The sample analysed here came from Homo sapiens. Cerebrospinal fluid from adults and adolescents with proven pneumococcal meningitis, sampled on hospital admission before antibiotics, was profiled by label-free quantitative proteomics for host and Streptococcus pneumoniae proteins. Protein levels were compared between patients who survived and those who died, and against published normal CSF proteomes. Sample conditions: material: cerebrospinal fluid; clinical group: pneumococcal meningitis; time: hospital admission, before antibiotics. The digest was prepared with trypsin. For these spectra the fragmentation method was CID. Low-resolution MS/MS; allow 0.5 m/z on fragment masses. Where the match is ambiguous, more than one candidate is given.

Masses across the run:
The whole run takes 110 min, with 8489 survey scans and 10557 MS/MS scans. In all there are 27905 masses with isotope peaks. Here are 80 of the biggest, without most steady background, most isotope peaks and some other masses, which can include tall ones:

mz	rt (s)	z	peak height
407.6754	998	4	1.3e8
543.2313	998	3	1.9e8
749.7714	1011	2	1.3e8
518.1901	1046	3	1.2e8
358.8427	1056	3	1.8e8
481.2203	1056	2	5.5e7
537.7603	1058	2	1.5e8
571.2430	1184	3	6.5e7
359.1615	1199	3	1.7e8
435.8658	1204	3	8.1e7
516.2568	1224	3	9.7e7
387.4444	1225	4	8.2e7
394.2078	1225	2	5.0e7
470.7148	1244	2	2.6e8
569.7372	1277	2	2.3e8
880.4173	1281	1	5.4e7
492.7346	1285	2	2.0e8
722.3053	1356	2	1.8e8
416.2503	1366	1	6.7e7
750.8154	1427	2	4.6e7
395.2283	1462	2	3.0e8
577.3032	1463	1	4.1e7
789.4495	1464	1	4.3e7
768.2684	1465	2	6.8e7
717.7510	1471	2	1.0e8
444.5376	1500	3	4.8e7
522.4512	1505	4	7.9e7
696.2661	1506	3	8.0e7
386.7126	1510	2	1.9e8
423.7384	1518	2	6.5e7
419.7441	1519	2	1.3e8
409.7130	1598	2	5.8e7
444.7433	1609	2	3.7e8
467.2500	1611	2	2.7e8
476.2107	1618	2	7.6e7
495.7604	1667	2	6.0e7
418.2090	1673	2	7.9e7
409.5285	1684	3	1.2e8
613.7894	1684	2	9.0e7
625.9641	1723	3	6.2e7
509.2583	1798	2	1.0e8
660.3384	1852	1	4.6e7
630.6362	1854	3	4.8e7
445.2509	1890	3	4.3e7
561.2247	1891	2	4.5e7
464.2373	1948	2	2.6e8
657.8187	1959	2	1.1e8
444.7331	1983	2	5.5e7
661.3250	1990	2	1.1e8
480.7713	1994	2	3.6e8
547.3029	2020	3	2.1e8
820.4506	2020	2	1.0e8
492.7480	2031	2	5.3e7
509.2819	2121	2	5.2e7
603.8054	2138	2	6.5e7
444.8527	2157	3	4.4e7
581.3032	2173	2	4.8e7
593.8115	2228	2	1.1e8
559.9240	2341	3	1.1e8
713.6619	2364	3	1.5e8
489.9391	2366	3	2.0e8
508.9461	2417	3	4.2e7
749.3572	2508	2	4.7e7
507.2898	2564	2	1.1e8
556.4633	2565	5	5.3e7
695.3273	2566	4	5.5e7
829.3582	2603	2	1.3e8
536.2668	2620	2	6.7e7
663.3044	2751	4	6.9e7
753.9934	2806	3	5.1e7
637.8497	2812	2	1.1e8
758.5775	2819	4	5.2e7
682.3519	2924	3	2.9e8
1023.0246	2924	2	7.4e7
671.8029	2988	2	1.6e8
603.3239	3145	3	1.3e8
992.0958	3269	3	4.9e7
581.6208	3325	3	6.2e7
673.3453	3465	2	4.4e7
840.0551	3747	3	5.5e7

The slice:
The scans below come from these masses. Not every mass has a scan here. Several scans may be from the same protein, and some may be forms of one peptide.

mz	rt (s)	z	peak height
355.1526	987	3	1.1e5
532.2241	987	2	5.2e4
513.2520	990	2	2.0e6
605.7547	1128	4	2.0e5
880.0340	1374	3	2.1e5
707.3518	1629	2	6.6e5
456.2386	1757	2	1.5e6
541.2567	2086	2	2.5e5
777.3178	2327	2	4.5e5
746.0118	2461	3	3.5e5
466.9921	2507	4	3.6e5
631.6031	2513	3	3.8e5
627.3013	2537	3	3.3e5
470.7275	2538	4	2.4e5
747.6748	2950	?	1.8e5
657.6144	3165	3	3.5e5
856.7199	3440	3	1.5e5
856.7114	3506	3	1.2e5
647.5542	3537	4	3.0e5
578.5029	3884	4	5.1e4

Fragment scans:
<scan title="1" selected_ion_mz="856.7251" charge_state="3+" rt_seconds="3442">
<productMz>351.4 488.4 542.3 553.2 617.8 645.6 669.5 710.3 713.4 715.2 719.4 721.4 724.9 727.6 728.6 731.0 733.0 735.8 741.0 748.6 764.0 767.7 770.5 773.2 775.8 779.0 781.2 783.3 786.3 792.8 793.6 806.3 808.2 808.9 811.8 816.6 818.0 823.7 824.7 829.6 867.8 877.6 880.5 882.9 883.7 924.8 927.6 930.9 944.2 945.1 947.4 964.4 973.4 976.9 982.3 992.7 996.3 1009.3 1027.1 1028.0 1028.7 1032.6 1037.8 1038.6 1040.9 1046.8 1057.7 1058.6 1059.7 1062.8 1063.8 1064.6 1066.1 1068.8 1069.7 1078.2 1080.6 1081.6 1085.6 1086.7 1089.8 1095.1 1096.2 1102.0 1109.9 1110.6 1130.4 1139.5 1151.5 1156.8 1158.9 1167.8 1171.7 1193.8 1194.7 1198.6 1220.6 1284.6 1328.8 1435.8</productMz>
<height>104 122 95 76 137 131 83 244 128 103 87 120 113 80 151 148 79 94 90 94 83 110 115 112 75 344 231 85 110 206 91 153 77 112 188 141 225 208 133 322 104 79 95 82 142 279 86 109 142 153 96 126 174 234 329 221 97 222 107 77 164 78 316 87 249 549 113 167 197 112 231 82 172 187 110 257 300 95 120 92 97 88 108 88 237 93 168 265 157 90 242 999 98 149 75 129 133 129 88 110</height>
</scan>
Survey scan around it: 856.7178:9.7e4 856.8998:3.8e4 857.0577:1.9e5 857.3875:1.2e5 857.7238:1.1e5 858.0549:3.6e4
Best match: unknown

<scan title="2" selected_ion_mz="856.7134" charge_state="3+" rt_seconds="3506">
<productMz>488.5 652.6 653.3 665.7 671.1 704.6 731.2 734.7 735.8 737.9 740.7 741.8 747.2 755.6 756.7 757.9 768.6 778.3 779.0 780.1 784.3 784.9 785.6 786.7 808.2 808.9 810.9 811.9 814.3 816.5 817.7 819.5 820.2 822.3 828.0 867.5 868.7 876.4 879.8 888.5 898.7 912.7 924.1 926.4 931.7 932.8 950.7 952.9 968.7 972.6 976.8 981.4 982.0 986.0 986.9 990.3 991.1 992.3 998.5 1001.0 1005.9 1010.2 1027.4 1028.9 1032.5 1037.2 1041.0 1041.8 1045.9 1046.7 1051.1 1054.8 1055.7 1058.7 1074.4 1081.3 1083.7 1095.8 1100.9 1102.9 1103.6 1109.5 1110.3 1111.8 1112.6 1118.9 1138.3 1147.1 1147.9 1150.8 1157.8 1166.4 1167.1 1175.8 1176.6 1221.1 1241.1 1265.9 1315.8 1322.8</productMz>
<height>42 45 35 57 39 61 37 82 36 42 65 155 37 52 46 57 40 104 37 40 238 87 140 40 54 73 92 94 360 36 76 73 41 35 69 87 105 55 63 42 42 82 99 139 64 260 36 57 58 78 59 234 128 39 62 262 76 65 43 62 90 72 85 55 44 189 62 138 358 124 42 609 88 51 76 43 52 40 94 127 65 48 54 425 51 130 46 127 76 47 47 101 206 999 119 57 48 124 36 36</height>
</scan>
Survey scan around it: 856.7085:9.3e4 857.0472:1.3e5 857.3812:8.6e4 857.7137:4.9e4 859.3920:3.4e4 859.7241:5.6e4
Best match: unknown

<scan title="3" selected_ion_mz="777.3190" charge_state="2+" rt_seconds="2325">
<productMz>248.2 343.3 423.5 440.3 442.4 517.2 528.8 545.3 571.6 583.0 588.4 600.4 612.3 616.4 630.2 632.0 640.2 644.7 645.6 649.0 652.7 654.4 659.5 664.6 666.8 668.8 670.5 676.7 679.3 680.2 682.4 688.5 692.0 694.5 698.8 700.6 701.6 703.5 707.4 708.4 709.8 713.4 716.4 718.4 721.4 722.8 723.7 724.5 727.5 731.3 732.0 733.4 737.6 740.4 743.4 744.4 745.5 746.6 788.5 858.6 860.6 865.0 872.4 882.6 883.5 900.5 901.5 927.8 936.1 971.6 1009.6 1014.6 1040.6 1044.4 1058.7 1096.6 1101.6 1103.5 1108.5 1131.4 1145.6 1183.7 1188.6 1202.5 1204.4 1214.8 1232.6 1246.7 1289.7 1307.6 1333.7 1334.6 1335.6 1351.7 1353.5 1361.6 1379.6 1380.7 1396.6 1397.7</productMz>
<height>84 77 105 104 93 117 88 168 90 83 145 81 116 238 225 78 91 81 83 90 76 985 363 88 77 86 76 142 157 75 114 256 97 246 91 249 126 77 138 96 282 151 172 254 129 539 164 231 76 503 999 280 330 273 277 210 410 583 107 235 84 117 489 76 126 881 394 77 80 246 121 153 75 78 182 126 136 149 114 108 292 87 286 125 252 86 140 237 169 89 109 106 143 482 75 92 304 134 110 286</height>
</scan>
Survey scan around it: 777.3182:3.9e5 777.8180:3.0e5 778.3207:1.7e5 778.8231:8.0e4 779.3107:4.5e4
Best match: unknown

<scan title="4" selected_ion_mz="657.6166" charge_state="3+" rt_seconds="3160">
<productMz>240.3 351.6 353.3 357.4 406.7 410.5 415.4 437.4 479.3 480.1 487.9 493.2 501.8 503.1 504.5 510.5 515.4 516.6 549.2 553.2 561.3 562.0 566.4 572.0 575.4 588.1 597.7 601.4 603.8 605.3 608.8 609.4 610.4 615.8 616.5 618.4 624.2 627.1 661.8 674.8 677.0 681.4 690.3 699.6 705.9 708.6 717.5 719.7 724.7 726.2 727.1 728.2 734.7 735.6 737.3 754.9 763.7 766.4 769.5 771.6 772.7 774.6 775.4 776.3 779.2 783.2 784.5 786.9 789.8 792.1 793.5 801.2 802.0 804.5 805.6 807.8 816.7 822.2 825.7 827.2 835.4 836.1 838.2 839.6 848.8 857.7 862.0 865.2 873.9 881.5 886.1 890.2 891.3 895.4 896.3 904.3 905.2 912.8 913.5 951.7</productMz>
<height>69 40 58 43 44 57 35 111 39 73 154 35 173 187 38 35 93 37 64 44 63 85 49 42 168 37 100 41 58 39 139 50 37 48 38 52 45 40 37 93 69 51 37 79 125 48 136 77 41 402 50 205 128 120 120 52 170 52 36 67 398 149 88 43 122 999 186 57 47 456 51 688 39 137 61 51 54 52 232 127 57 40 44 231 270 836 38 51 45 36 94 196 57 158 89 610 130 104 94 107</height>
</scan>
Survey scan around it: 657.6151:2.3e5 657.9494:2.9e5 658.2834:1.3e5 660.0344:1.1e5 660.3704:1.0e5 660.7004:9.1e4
Best match: EQLGPVTQEFWDNLEK, carrying a calcium ion in place of two protons (+37.947 Da) at an undetermined site
Estimated probability: 90%
Labelled peaks: 501.8 b(9)-H2O++ | 503.1 y(4) | 575.4 b(10)-H2O++ | 618.4 y(5) | 674.8 y(10)++ | 734.7 b(12)++ | 772.7 y(12)++ | 783.2 b(13)-H2O++ | 792.1 b(13)++ | 801.2 y(13)++ | 804.5 y(6) | 805.6 y(6) isotope | 839.6 b(14)-H2O++ | 857.7 y(14)++

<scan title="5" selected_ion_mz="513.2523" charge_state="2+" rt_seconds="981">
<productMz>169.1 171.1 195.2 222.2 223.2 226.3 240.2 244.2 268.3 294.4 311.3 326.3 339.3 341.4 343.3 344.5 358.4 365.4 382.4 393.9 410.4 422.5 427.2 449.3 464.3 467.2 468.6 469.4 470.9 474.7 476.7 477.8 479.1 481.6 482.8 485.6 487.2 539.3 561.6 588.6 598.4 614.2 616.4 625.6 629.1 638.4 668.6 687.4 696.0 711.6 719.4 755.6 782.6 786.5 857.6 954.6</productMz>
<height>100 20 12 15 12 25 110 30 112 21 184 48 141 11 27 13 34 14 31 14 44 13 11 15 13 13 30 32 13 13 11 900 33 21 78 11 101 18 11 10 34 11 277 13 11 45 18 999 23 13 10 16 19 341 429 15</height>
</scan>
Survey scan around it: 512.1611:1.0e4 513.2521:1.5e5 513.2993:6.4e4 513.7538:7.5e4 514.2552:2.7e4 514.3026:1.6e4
Best match: APAVAEENPK
Estimated probability: 99%
Labelled peaks: 169.1 b(2) | 226.3 y(2)-H2O | 240.2 b(3) | 244.2 y(2) | 311.3 a(4) | 339.3 b(4) | 358.4 y(3) | 382.4 a(5) | 410.4 b(5) | 469.4 y(4)-H2O | 477.8 y(9)++ | 487.2 y(4) | 598.4 y(5)-H2O | 616.4 y(5) | 687.4 y(6) | 786.5 y(7) | 857.6 y(8)

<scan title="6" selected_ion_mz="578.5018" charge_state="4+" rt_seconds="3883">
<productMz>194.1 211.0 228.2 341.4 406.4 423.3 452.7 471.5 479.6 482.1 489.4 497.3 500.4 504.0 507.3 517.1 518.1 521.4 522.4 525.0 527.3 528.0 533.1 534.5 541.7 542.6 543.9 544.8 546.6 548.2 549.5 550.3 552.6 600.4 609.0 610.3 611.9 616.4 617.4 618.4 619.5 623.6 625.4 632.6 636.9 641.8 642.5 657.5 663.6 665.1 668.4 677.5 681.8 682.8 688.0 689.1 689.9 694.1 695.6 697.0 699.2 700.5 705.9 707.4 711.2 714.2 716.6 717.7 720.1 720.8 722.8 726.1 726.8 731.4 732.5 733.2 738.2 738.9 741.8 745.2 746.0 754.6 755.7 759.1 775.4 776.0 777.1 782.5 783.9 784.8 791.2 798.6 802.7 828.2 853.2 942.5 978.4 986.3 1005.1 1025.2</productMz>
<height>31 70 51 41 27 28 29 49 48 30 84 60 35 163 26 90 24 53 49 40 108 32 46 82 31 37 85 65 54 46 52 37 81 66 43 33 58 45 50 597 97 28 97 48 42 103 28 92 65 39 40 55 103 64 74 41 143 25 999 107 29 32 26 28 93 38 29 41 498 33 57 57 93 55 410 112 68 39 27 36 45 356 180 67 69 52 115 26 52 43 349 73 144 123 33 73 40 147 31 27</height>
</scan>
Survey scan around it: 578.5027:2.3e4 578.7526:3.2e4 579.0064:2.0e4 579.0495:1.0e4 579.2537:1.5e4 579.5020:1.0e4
Best match: not identified

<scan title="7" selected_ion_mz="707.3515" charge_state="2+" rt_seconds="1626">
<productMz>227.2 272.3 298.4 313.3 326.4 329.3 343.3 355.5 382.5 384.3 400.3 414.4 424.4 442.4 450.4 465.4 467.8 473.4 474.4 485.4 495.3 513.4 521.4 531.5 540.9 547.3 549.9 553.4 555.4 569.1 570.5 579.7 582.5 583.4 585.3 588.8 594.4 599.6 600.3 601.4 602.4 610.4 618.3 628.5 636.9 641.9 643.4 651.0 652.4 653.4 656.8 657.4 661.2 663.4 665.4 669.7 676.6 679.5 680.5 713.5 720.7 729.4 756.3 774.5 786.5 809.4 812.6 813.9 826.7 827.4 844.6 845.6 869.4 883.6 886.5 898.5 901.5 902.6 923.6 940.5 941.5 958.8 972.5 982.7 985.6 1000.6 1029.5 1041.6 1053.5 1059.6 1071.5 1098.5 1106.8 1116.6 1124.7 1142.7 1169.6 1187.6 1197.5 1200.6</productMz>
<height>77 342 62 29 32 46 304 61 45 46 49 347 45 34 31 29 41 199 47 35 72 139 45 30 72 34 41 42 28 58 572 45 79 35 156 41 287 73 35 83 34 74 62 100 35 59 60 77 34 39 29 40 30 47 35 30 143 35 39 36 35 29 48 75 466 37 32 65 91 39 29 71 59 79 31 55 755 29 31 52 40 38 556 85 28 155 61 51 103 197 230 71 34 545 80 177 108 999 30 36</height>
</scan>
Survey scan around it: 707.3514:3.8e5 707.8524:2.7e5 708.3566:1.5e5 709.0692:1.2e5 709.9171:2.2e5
Best match: ILAGSADSEGVAAPR
Estimated probability: 99%
Labelled peaks: 272.3 y(2) | 298.4 b(3) | 343.3 y(3) | 414.4 y(4) | 424.4 b(5)-H2O | 442.4 b(5) | 485.4 a(6) | 513.4 y(5) or b(6) | 553.4 y(6)-NH3 | 570.5 y(6) | 585.3 y(13)-H2O++ | 594.4 y(13)++ | 610.4 b(7)-H2O | 628.5 b(7) | 786.5 y(8) | 901.5 y(9) | 902.6 y(9) isotope | 972.5 y(10) | 982.7 b(11)-H2O | 1000.6 b(11) | 1041.6 y(11)-H2O | 1053.5 b(12)-H2O | 1059.6 y(11) | 1071.5 b(12) | 1116.6 y(12) | 1124.7 b(13)-H2O | 1142.7 b(13) | 1169.6 y(13)-H2O | 1187.6 y(13)

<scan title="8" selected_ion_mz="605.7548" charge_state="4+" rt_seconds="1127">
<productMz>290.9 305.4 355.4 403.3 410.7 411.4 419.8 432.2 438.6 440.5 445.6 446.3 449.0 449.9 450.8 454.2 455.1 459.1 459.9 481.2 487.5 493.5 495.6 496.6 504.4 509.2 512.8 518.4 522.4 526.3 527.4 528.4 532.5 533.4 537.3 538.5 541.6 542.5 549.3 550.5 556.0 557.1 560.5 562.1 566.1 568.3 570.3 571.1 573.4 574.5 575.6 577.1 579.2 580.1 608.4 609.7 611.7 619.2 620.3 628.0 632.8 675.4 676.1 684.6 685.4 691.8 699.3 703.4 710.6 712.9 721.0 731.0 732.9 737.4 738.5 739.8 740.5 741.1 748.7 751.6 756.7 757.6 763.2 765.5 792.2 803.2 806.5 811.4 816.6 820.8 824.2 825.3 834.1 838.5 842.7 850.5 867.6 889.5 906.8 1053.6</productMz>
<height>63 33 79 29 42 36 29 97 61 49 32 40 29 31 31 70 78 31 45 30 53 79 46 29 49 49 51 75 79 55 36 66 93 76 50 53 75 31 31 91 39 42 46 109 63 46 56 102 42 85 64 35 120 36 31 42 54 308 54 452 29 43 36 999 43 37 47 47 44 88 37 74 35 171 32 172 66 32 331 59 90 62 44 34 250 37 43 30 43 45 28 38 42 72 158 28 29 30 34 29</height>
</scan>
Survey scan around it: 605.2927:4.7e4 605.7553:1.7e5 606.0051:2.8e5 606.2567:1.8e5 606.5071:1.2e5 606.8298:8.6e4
Best match: [Carbamidomethyl]-GKDSYETSQLDDQSAETHSHK
Estimated probability: 55%
Close rivals: GKD[Carbamidomethyl]SYETSQLDDQSAETHSHK (5%)
The peaks do not settle the modification site.
Labelled peaks under the best match: 562.1 y(15)+++ | 608.4 b(5) | 628.0 y(11)++ | 684.6 y(12)++ | 737.4 b(6) | 739.8 y(13)-NH3++ or y(13)-H2O++ | 748.7 y(13)++ | 792.2 y(14)++ or y(7)-NH3 | 838.5 b(7) | 842.7 y(15)++

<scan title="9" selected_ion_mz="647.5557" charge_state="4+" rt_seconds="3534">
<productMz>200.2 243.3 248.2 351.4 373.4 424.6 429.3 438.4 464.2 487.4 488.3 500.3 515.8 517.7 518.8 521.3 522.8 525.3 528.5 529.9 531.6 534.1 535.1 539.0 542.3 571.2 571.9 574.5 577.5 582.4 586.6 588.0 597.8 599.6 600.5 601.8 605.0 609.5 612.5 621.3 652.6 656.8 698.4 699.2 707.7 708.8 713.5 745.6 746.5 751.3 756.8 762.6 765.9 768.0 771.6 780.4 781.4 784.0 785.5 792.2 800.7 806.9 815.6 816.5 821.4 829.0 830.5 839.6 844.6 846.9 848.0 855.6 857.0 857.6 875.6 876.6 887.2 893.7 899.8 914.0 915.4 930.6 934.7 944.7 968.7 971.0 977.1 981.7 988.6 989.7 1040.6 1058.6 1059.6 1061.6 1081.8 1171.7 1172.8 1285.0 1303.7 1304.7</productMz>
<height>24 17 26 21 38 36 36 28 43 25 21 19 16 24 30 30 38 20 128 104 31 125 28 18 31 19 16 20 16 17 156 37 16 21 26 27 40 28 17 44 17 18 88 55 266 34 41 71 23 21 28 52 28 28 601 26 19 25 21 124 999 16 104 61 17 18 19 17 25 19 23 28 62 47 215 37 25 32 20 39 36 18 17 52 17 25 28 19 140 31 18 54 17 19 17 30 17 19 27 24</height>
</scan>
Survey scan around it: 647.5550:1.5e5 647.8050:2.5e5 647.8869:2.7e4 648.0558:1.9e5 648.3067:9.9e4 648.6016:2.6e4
Best match: [Carbamidomethyl]-SMGGKEDLIWELLNQAQEHFGK
Estimated probability: 65%
Labelled peaks: 248.2 a(2) | 351.4 y(3) | 438.4 b(8)++ | 529.9 y(9)++ | 534.1 y(13)+++ | 586.6 y(10)++ | 599.6 y(5)-H2O | 600.5 y(5)-NH3 | 698.4 y(12)-H2O++ | 707.7 y(12)++ | 745.6 y(6) | 746.5 y(6) isotope | 762.6 b(7) | 771.6 y(20)+++ | 800.7 y(13)++ | 815.6 y(21)+++ | 875.6 b(8) | 876.6 b(8) isotope | 944.7 y(8) | 988.6 b(9) | 989.7 b(9) isotope | 1058.6 y(9) | 1059.6 y(9) isotope | 1171.7 y(10) | 1172.8 y(10) isotope | 1303.7 b(11) | 1304.7 b(11) isotope

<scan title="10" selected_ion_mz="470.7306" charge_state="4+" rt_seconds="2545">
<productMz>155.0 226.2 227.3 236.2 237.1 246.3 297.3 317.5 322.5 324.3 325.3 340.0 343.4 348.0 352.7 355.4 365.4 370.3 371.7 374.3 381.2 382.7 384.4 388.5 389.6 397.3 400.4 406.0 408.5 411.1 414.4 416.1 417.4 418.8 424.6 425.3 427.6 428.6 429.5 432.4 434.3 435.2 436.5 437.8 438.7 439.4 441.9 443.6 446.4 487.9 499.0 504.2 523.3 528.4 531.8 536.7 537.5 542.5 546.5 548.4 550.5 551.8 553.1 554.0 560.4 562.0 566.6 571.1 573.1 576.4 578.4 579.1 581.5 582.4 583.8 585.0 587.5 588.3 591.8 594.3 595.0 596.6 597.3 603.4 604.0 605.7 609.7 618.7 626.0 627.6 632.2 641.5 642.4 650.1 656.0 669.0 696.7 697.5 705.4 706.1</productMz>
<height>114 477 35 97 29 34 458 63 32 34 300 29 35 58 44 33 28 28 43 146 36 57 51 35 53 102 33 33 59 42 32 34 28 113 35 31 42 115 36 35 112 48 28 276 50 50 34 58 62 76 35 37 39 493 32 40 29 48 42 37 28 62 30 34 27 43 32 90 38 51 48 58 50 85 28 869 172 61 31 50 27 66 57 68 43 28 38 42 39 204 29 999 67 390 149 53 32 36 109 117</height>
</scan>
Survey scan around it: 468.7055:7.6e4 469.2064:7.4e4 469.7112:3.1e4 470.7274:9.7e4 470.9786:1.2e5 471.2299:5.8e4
Best match: VHQYFNVELIQPGAVK plus a potassium ion in place of a proton (+37.956 Da), site not determined
Estimated probability: 90%
Labelled peaks: 236.2 y(5)++ | 374.3 y(4) | 528.4 b(8)++ or b(4) | 582.4 y(6)-NH3 | 585.0 b(9)++ | 641.5 b(10)++ | 705.4 b(11)++

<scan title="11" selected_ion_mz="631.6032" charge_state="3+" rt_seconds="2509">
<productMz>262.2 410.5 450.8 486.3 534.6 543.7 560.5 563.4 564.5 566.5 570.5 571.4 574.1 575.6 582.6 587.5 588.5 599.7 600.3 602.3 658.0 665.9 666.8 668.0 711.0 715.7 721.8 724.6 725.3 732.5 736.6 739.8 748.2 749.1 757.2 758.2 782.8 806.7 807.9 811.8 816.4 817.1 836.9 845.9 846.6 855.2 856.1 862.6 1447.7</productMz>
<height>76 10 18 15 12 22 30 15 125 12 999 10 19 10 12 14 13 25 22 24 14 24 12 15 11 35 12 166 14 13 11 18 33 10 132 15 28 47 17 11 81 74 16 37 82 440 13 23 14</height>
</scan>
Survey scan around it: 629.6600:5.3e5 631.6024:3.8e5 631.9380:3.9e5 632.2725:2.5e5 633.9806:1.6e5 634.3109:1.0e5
Best match: unknown

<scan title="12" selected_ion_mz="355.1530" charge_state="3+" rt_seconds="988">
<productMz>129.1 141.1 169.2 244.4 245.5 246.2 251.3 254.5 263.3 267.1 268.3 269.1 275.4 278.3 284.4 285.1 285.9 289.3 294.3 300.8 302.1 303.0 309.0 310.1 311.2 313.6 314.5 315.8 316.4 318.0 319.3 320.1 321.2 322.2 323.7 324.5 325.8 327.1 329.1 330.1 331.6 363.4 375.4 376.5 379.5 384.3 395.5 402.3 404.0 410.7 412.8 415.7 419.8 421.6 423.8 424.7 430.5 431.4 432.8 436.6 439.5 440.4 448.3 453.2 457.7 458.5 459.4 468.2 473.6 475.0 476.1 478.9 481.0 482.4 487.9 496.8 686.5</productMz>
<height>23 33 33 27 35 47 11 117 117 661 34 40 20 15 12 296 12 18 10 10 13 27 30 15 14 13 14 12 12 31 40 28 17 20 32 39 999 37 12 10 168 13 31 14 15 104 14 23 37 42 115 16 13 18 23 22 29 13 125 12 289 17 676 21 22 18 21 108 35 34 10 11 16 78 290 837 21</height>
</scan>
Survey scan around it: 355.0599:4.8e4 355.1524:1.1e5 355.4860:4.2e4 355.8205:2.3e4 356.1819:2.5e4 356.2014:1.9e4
Best match: APAVAEENPK and a calcium ion in place of two protons (+37.947 Da), position not fixed by the fragments
Estimated probability: 85%
Labelled peaks: 141.1 a(2) | 169.2 b(2) | 263.3 y(4)++ | 412.8 y(7)++ | 448.3 y(8)++ | 487.9 y(9)-H2O++ | 496.8 y(9)++

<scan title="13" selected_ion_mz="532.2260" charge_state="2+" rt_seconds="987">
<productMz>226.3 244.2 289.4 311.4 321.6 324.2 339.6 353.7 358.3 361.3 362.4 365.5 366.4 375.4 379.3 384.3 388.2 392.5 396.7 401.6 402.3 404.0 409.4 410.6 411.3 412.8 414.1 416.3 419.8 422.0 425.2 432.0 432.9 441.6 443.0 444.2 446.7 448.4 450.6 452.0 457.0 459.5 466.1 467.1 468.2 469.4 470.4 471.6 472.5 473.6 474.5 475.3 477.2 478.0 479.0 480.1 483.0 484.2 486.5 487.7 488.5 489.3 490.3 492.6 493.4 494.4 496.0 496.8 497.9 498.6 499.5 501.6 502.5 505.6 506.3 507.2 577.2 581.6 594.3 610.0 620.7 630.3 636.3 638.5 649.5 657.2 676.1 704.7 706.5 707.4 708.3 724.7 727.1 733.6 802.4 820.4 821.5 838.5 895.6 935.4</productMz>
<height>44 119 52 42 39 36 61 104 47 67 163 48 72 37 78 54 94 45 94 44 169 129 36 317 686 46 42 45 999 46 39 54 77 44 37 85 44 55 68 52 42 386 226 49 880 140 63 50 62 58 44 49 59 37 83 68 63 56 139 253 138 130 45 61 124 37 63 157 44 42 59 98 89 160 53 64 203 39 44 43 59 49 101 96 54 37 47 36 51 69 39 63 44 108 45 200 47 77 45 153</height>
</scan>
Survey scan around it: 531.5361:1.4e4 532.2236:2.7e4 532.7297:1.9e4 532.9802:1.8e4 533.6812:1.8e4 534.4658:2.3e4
Compared with scan 5, the neutral mass is about 37.95 Da heavier. The peaks in common include that scan's y(2) and y(3). Moved by the same mass, divided by the ion's charge: scan 5's y(9)++ to 496.8.
Best match: APAVAEENPK plus a calcium ion in place of two protons (+37.947 Da), site not determined
Estimated probability: 90%
Labelled peaks: 244.2 y(2) | 311.4 a(4) | 358.3 y(3) | 496.8 y(9)++ | 577.2 b(6) | 636.3 y(5)-H2O | 706.5 b(7) | 707.4 y(6)-H2O | 802.4 b(8)-H2O | 820.4 b(8) | 821.5 b(8) isotope

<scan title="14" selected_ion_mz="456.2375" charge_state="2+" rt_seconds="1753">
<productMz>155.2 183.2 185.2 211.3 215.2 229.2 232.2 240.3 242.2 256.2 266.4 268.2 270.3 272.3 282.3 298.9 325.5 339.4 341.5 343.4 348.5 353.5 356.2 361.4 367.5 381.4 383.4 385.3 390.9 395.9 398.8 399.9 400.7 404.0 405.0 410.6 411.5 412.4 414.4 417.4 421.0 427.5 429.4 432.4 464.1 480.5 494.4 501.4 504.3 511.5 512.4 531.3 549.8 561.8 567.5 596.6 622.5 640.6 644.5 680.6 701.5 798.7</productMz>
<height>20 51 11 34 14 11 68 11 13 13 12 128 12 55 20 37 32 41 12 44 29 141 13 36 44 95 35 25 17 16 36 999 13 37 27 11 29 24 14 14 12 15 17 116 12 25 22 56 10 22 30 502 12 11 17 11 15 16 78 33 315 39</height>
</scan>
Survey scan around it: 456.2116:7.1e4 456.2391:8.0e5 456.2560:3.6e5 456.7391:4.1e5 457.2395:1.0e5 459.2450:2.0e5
Best match: PLAETGAPR
Estimated probability: 75%
Labelled peaks: 183.2 a(2) | 211.3 b(2) | 272.3 y(2) | 343.4 y(3) | 411.5 b(4) | 494.4 b(5)-H2O | 501.4 y(5) | 512.4 b(5) | 701.5 y(7)

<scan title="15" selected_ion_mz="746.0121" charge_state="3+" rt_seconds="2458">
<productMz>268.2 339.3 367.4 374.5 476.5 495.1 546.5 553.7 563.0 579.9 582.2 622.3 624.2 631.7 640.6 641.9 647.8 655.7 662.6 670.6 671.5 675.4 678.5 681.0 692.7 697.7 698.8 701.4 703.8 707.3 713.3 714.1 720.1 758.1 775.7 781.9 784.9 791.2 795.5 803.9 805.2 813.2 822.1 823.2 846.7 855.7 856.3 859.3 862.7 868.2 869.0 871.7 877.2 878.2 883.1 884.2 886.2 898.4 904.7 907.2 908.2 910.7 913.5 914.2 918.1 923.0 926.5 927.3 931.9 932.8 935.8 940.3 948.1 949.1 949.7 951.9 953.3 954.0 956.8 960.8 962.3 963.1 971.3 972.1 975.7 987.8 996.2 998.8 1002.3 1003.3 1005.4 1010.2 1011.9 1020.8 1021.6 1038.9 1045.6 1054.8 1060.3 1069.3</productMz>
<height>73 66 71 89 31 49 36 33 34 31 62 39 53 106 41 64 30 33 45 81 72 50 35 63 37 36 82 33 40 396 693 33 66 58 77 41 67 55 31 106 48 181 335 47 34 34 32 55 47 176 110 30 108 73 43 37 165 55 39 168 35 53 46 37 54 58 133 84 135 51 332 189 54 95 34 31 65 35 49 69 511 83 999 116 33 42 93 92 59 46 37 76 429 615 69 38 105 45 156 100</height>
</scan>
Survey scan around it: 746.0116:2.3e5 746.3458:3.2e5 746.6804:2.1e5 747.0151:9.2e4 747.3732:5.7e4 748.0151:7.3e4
Best match: unidentified

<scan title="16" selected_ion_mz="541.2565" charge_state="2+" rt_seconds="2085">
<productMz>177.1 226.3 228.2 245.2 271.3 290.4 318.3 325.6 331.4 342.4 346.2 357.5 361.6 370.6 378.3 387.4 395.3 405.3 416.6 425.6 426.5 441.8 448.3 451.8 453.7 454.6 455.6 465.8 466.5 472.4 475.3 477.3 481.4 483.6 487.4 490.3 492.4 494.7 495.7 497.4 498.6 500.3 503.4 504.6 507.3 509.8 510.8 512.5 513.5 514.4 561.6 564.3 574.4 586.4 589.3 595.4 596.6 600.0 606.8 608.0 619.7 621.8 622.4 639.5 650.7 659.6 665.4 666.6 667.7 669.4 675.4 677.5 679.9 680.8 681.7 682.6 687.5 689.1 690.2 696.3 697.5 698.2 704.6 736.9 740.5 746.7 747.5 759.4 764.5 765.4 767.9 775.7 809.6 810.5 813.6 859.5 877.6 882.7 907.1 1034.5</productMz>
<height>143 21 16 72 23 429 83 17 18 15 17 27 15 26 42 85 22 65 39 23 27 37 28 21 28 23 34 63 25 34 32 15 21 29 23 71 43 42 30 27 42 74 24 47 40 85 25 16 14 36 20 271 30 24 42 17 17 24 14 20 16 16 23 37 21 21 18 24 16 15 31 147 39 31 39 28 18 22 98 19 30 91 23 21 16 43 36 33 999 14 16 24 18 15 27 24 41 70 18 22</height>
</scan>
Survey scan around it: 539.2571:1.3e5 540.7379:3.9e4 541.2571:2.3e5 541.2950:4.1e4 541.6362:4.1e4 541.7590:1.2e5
Best match: [Carbamidomethyl]-FISLGEAC[Carbamidomethyl]K
Estimated probability: 85%
Labelled peaks: 177.1 a(1) | 290.4 a(2) | 318.3 b(2) | 378.3 y(3) | 387.4 b(3)-H2O | 405.3 b(3) | 500.3 b(4)-H2O | 507.3 y(4) | 564.3 y(5) | 677.5 y(6) | 704.6 b(6) | 764.5 y(7) | 765.4 y(7) isotope | 859.5 y(8)-H2O | 877.6 y(8)

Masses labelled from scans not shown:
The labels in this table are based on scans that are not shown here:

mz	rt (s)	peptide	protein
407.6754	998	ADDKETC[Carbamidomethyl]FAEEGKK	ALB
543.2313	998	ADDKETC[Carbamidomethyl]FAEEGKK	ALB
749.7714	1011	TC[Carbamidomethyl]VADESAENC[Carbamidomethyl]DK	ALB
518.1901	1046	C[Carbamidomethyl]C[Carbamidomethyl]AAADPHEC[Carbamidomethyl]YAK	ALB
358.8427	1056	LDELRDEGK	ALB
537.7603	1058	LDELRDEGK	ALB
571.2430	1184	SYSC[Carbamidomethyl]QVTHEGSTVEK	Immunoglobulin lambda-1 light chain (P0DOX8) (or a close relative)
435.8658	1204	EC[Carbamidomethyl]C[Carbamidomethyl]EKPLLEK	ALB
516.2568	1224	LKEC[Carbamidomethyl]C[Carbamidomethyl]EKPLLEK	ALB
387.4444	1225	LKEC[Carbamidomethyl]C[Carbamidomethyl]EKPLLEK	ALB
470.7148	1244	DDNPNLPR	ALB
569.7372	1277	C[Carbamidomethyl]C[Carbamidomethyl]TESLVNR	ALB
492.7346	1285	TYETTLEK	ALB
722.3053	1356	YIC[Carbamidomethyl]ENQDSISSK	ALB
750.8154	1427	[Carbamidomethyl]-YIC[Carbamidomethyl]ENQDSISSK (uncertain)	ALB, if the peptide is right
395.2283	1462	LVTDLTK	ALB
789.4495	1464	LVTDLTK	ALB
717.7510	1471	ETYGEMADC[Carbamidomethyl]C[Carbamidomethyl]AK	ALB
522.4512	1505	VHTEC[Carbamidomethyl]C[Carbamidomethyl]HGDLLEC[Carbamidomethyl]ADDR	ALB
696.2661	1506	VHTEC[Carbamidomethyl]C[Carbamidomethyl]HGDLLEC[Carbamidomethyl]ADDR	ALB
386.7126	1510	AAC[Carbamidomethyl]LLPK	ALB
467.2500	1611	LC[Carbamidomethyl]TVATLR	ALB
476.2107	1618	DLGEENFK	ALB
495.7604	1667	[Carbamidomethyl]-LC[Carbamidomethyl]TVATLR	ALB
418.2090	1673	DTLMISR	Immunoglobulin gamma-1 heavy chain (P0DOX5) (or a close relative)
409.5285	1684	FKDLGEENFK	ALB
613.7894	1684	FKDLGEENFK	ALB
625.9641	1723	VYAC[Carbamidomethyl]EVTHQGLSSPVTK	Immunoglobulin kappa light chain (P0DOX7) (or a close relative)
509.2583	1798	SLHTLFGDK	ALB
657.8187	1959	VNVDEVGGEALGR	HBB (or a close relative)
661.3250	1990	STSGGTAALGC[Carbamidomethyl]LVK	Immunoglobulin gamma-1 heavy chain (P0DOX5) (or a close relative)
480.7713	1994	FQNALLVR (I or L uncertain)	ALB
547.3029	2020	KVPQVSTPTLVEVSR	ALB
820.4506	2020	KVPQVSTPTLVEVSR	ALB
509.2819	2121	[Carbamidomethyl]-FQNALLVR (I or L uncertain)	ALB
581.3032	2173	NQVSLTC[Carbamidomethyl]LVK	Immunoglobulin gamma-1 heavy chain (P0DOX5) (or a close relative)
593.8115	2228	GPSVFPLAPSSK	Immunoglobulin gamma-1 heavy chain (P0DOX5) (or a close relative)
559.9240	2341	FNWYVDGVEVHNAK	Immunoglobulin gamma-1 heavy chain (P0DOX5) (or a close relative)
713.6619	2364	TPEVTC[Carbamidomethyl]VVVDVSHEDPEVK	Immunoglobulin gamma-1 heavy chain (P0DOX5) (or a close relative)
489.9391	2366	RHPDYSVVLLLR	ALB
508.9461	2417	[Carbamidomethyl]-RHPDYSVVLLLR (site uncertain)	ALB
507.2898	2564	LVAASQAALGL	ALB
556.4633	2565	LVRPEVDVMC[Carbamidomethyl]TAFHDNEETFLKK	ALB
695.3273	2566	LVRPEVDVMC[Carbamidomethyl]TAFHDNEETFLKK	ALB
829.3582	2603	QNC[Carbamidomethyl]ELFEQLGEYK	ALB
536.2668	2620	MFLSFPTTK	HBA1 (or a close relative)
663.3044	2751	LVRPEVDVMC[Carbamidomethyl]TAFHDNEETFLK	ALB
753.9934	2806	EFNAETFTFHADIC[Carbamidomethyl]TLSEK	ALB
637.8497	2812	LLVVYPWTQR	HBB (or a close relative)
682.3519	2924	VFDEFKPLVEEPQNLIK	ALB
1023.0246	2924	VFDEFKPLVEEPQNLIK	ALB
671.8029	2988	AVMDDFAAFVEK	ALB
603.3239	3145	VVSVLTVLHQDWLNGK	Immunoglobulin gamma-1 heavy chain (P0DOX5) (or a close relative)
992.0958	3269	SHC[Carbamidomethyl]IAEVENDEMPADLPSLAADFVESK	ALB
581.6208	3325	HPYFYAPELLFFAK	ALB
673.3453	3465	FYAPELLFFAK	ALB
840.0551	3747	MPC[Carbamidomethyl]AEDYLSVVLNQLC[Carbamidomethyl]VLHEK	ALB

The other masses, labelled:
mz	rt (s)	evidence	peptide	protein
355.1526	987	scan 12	APAVAEENPK plus a calcium ion in place of two protons (+37.947 Da), site not determined	IGFBP6
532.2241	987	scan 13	APAVAEENPK, carrying a calcium ion in place of two protons (+37.947 Da) at an undetermined site	IGFBP6
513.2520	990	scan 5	APAVAEENPK	IGFBP6
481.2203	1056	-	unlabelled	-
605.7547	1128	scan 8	[Carbamidomethyl]-GKDSYETSQLDDQSAETHSHK (uncertain)	SPP1, if the peptide is right
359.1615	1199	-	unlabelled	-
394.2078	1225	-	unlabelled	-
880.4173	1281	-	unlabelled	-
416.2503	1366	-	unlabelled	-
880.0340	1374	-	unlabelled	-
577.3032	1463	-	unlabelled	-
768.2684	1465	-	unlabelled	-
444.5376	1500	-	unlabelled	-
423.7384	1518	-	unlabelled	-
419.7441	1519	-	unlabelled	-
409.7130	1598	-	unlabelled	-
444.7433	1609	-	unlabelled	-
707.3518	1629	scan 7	ILAGSADSEGVAAPR	PCSK1N
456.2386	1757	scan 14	PLAETGAPR (uncertain)	PCSK1N, if the peptide is right
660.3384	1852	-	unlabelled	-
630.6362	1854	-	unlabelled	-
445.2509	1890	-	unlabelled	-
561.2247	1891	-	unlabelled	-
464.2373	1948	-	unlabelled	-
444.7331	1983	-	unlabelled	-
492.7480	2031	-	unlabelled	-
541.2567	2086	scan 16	[Carbamidomethyl]-FISLGEAC[Carbamidomethyl]K	C3
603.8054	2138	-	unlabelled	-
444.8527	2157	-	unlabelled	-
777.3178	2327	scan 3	unlabelled	-
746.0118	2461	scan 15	unlabelled	-
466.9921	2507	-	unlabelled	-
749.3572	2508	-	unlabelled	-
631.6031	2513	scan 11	unlabelled	-
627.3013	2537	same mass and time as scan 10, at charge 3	VHQYFNVELIQPGAVK plus a potassium ion in place of a proton (+37.956 Da), site not determined	C3
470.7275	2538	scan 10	VHQYFNVELIQPGAVK + a potassium ion in place of a proton (+37.956 Da) (site open)	C3
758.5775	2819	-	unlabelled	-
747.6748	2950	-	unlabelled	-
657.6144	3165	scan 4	EQLGPVTQEFWDNLEK, carrying a calcium ion in place of two protons (+37.947 Da) at an undetermined site	APOA1
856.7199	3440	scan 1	unlabelled	-
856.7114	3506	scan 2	unlabelled	-
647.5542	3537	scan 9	[Carbamidomethyl]-SMGGKEDLIWELLNQAQEHFGK (uncertain)	TF, if the peptide is right
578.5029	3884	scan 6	unlabelled	-

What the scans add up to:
- Scans 10 and 16: 2 peptides of Complement C3 (C3, P01024). These scans cover residues 713-721 and 1463-1478 of its 1663 residues.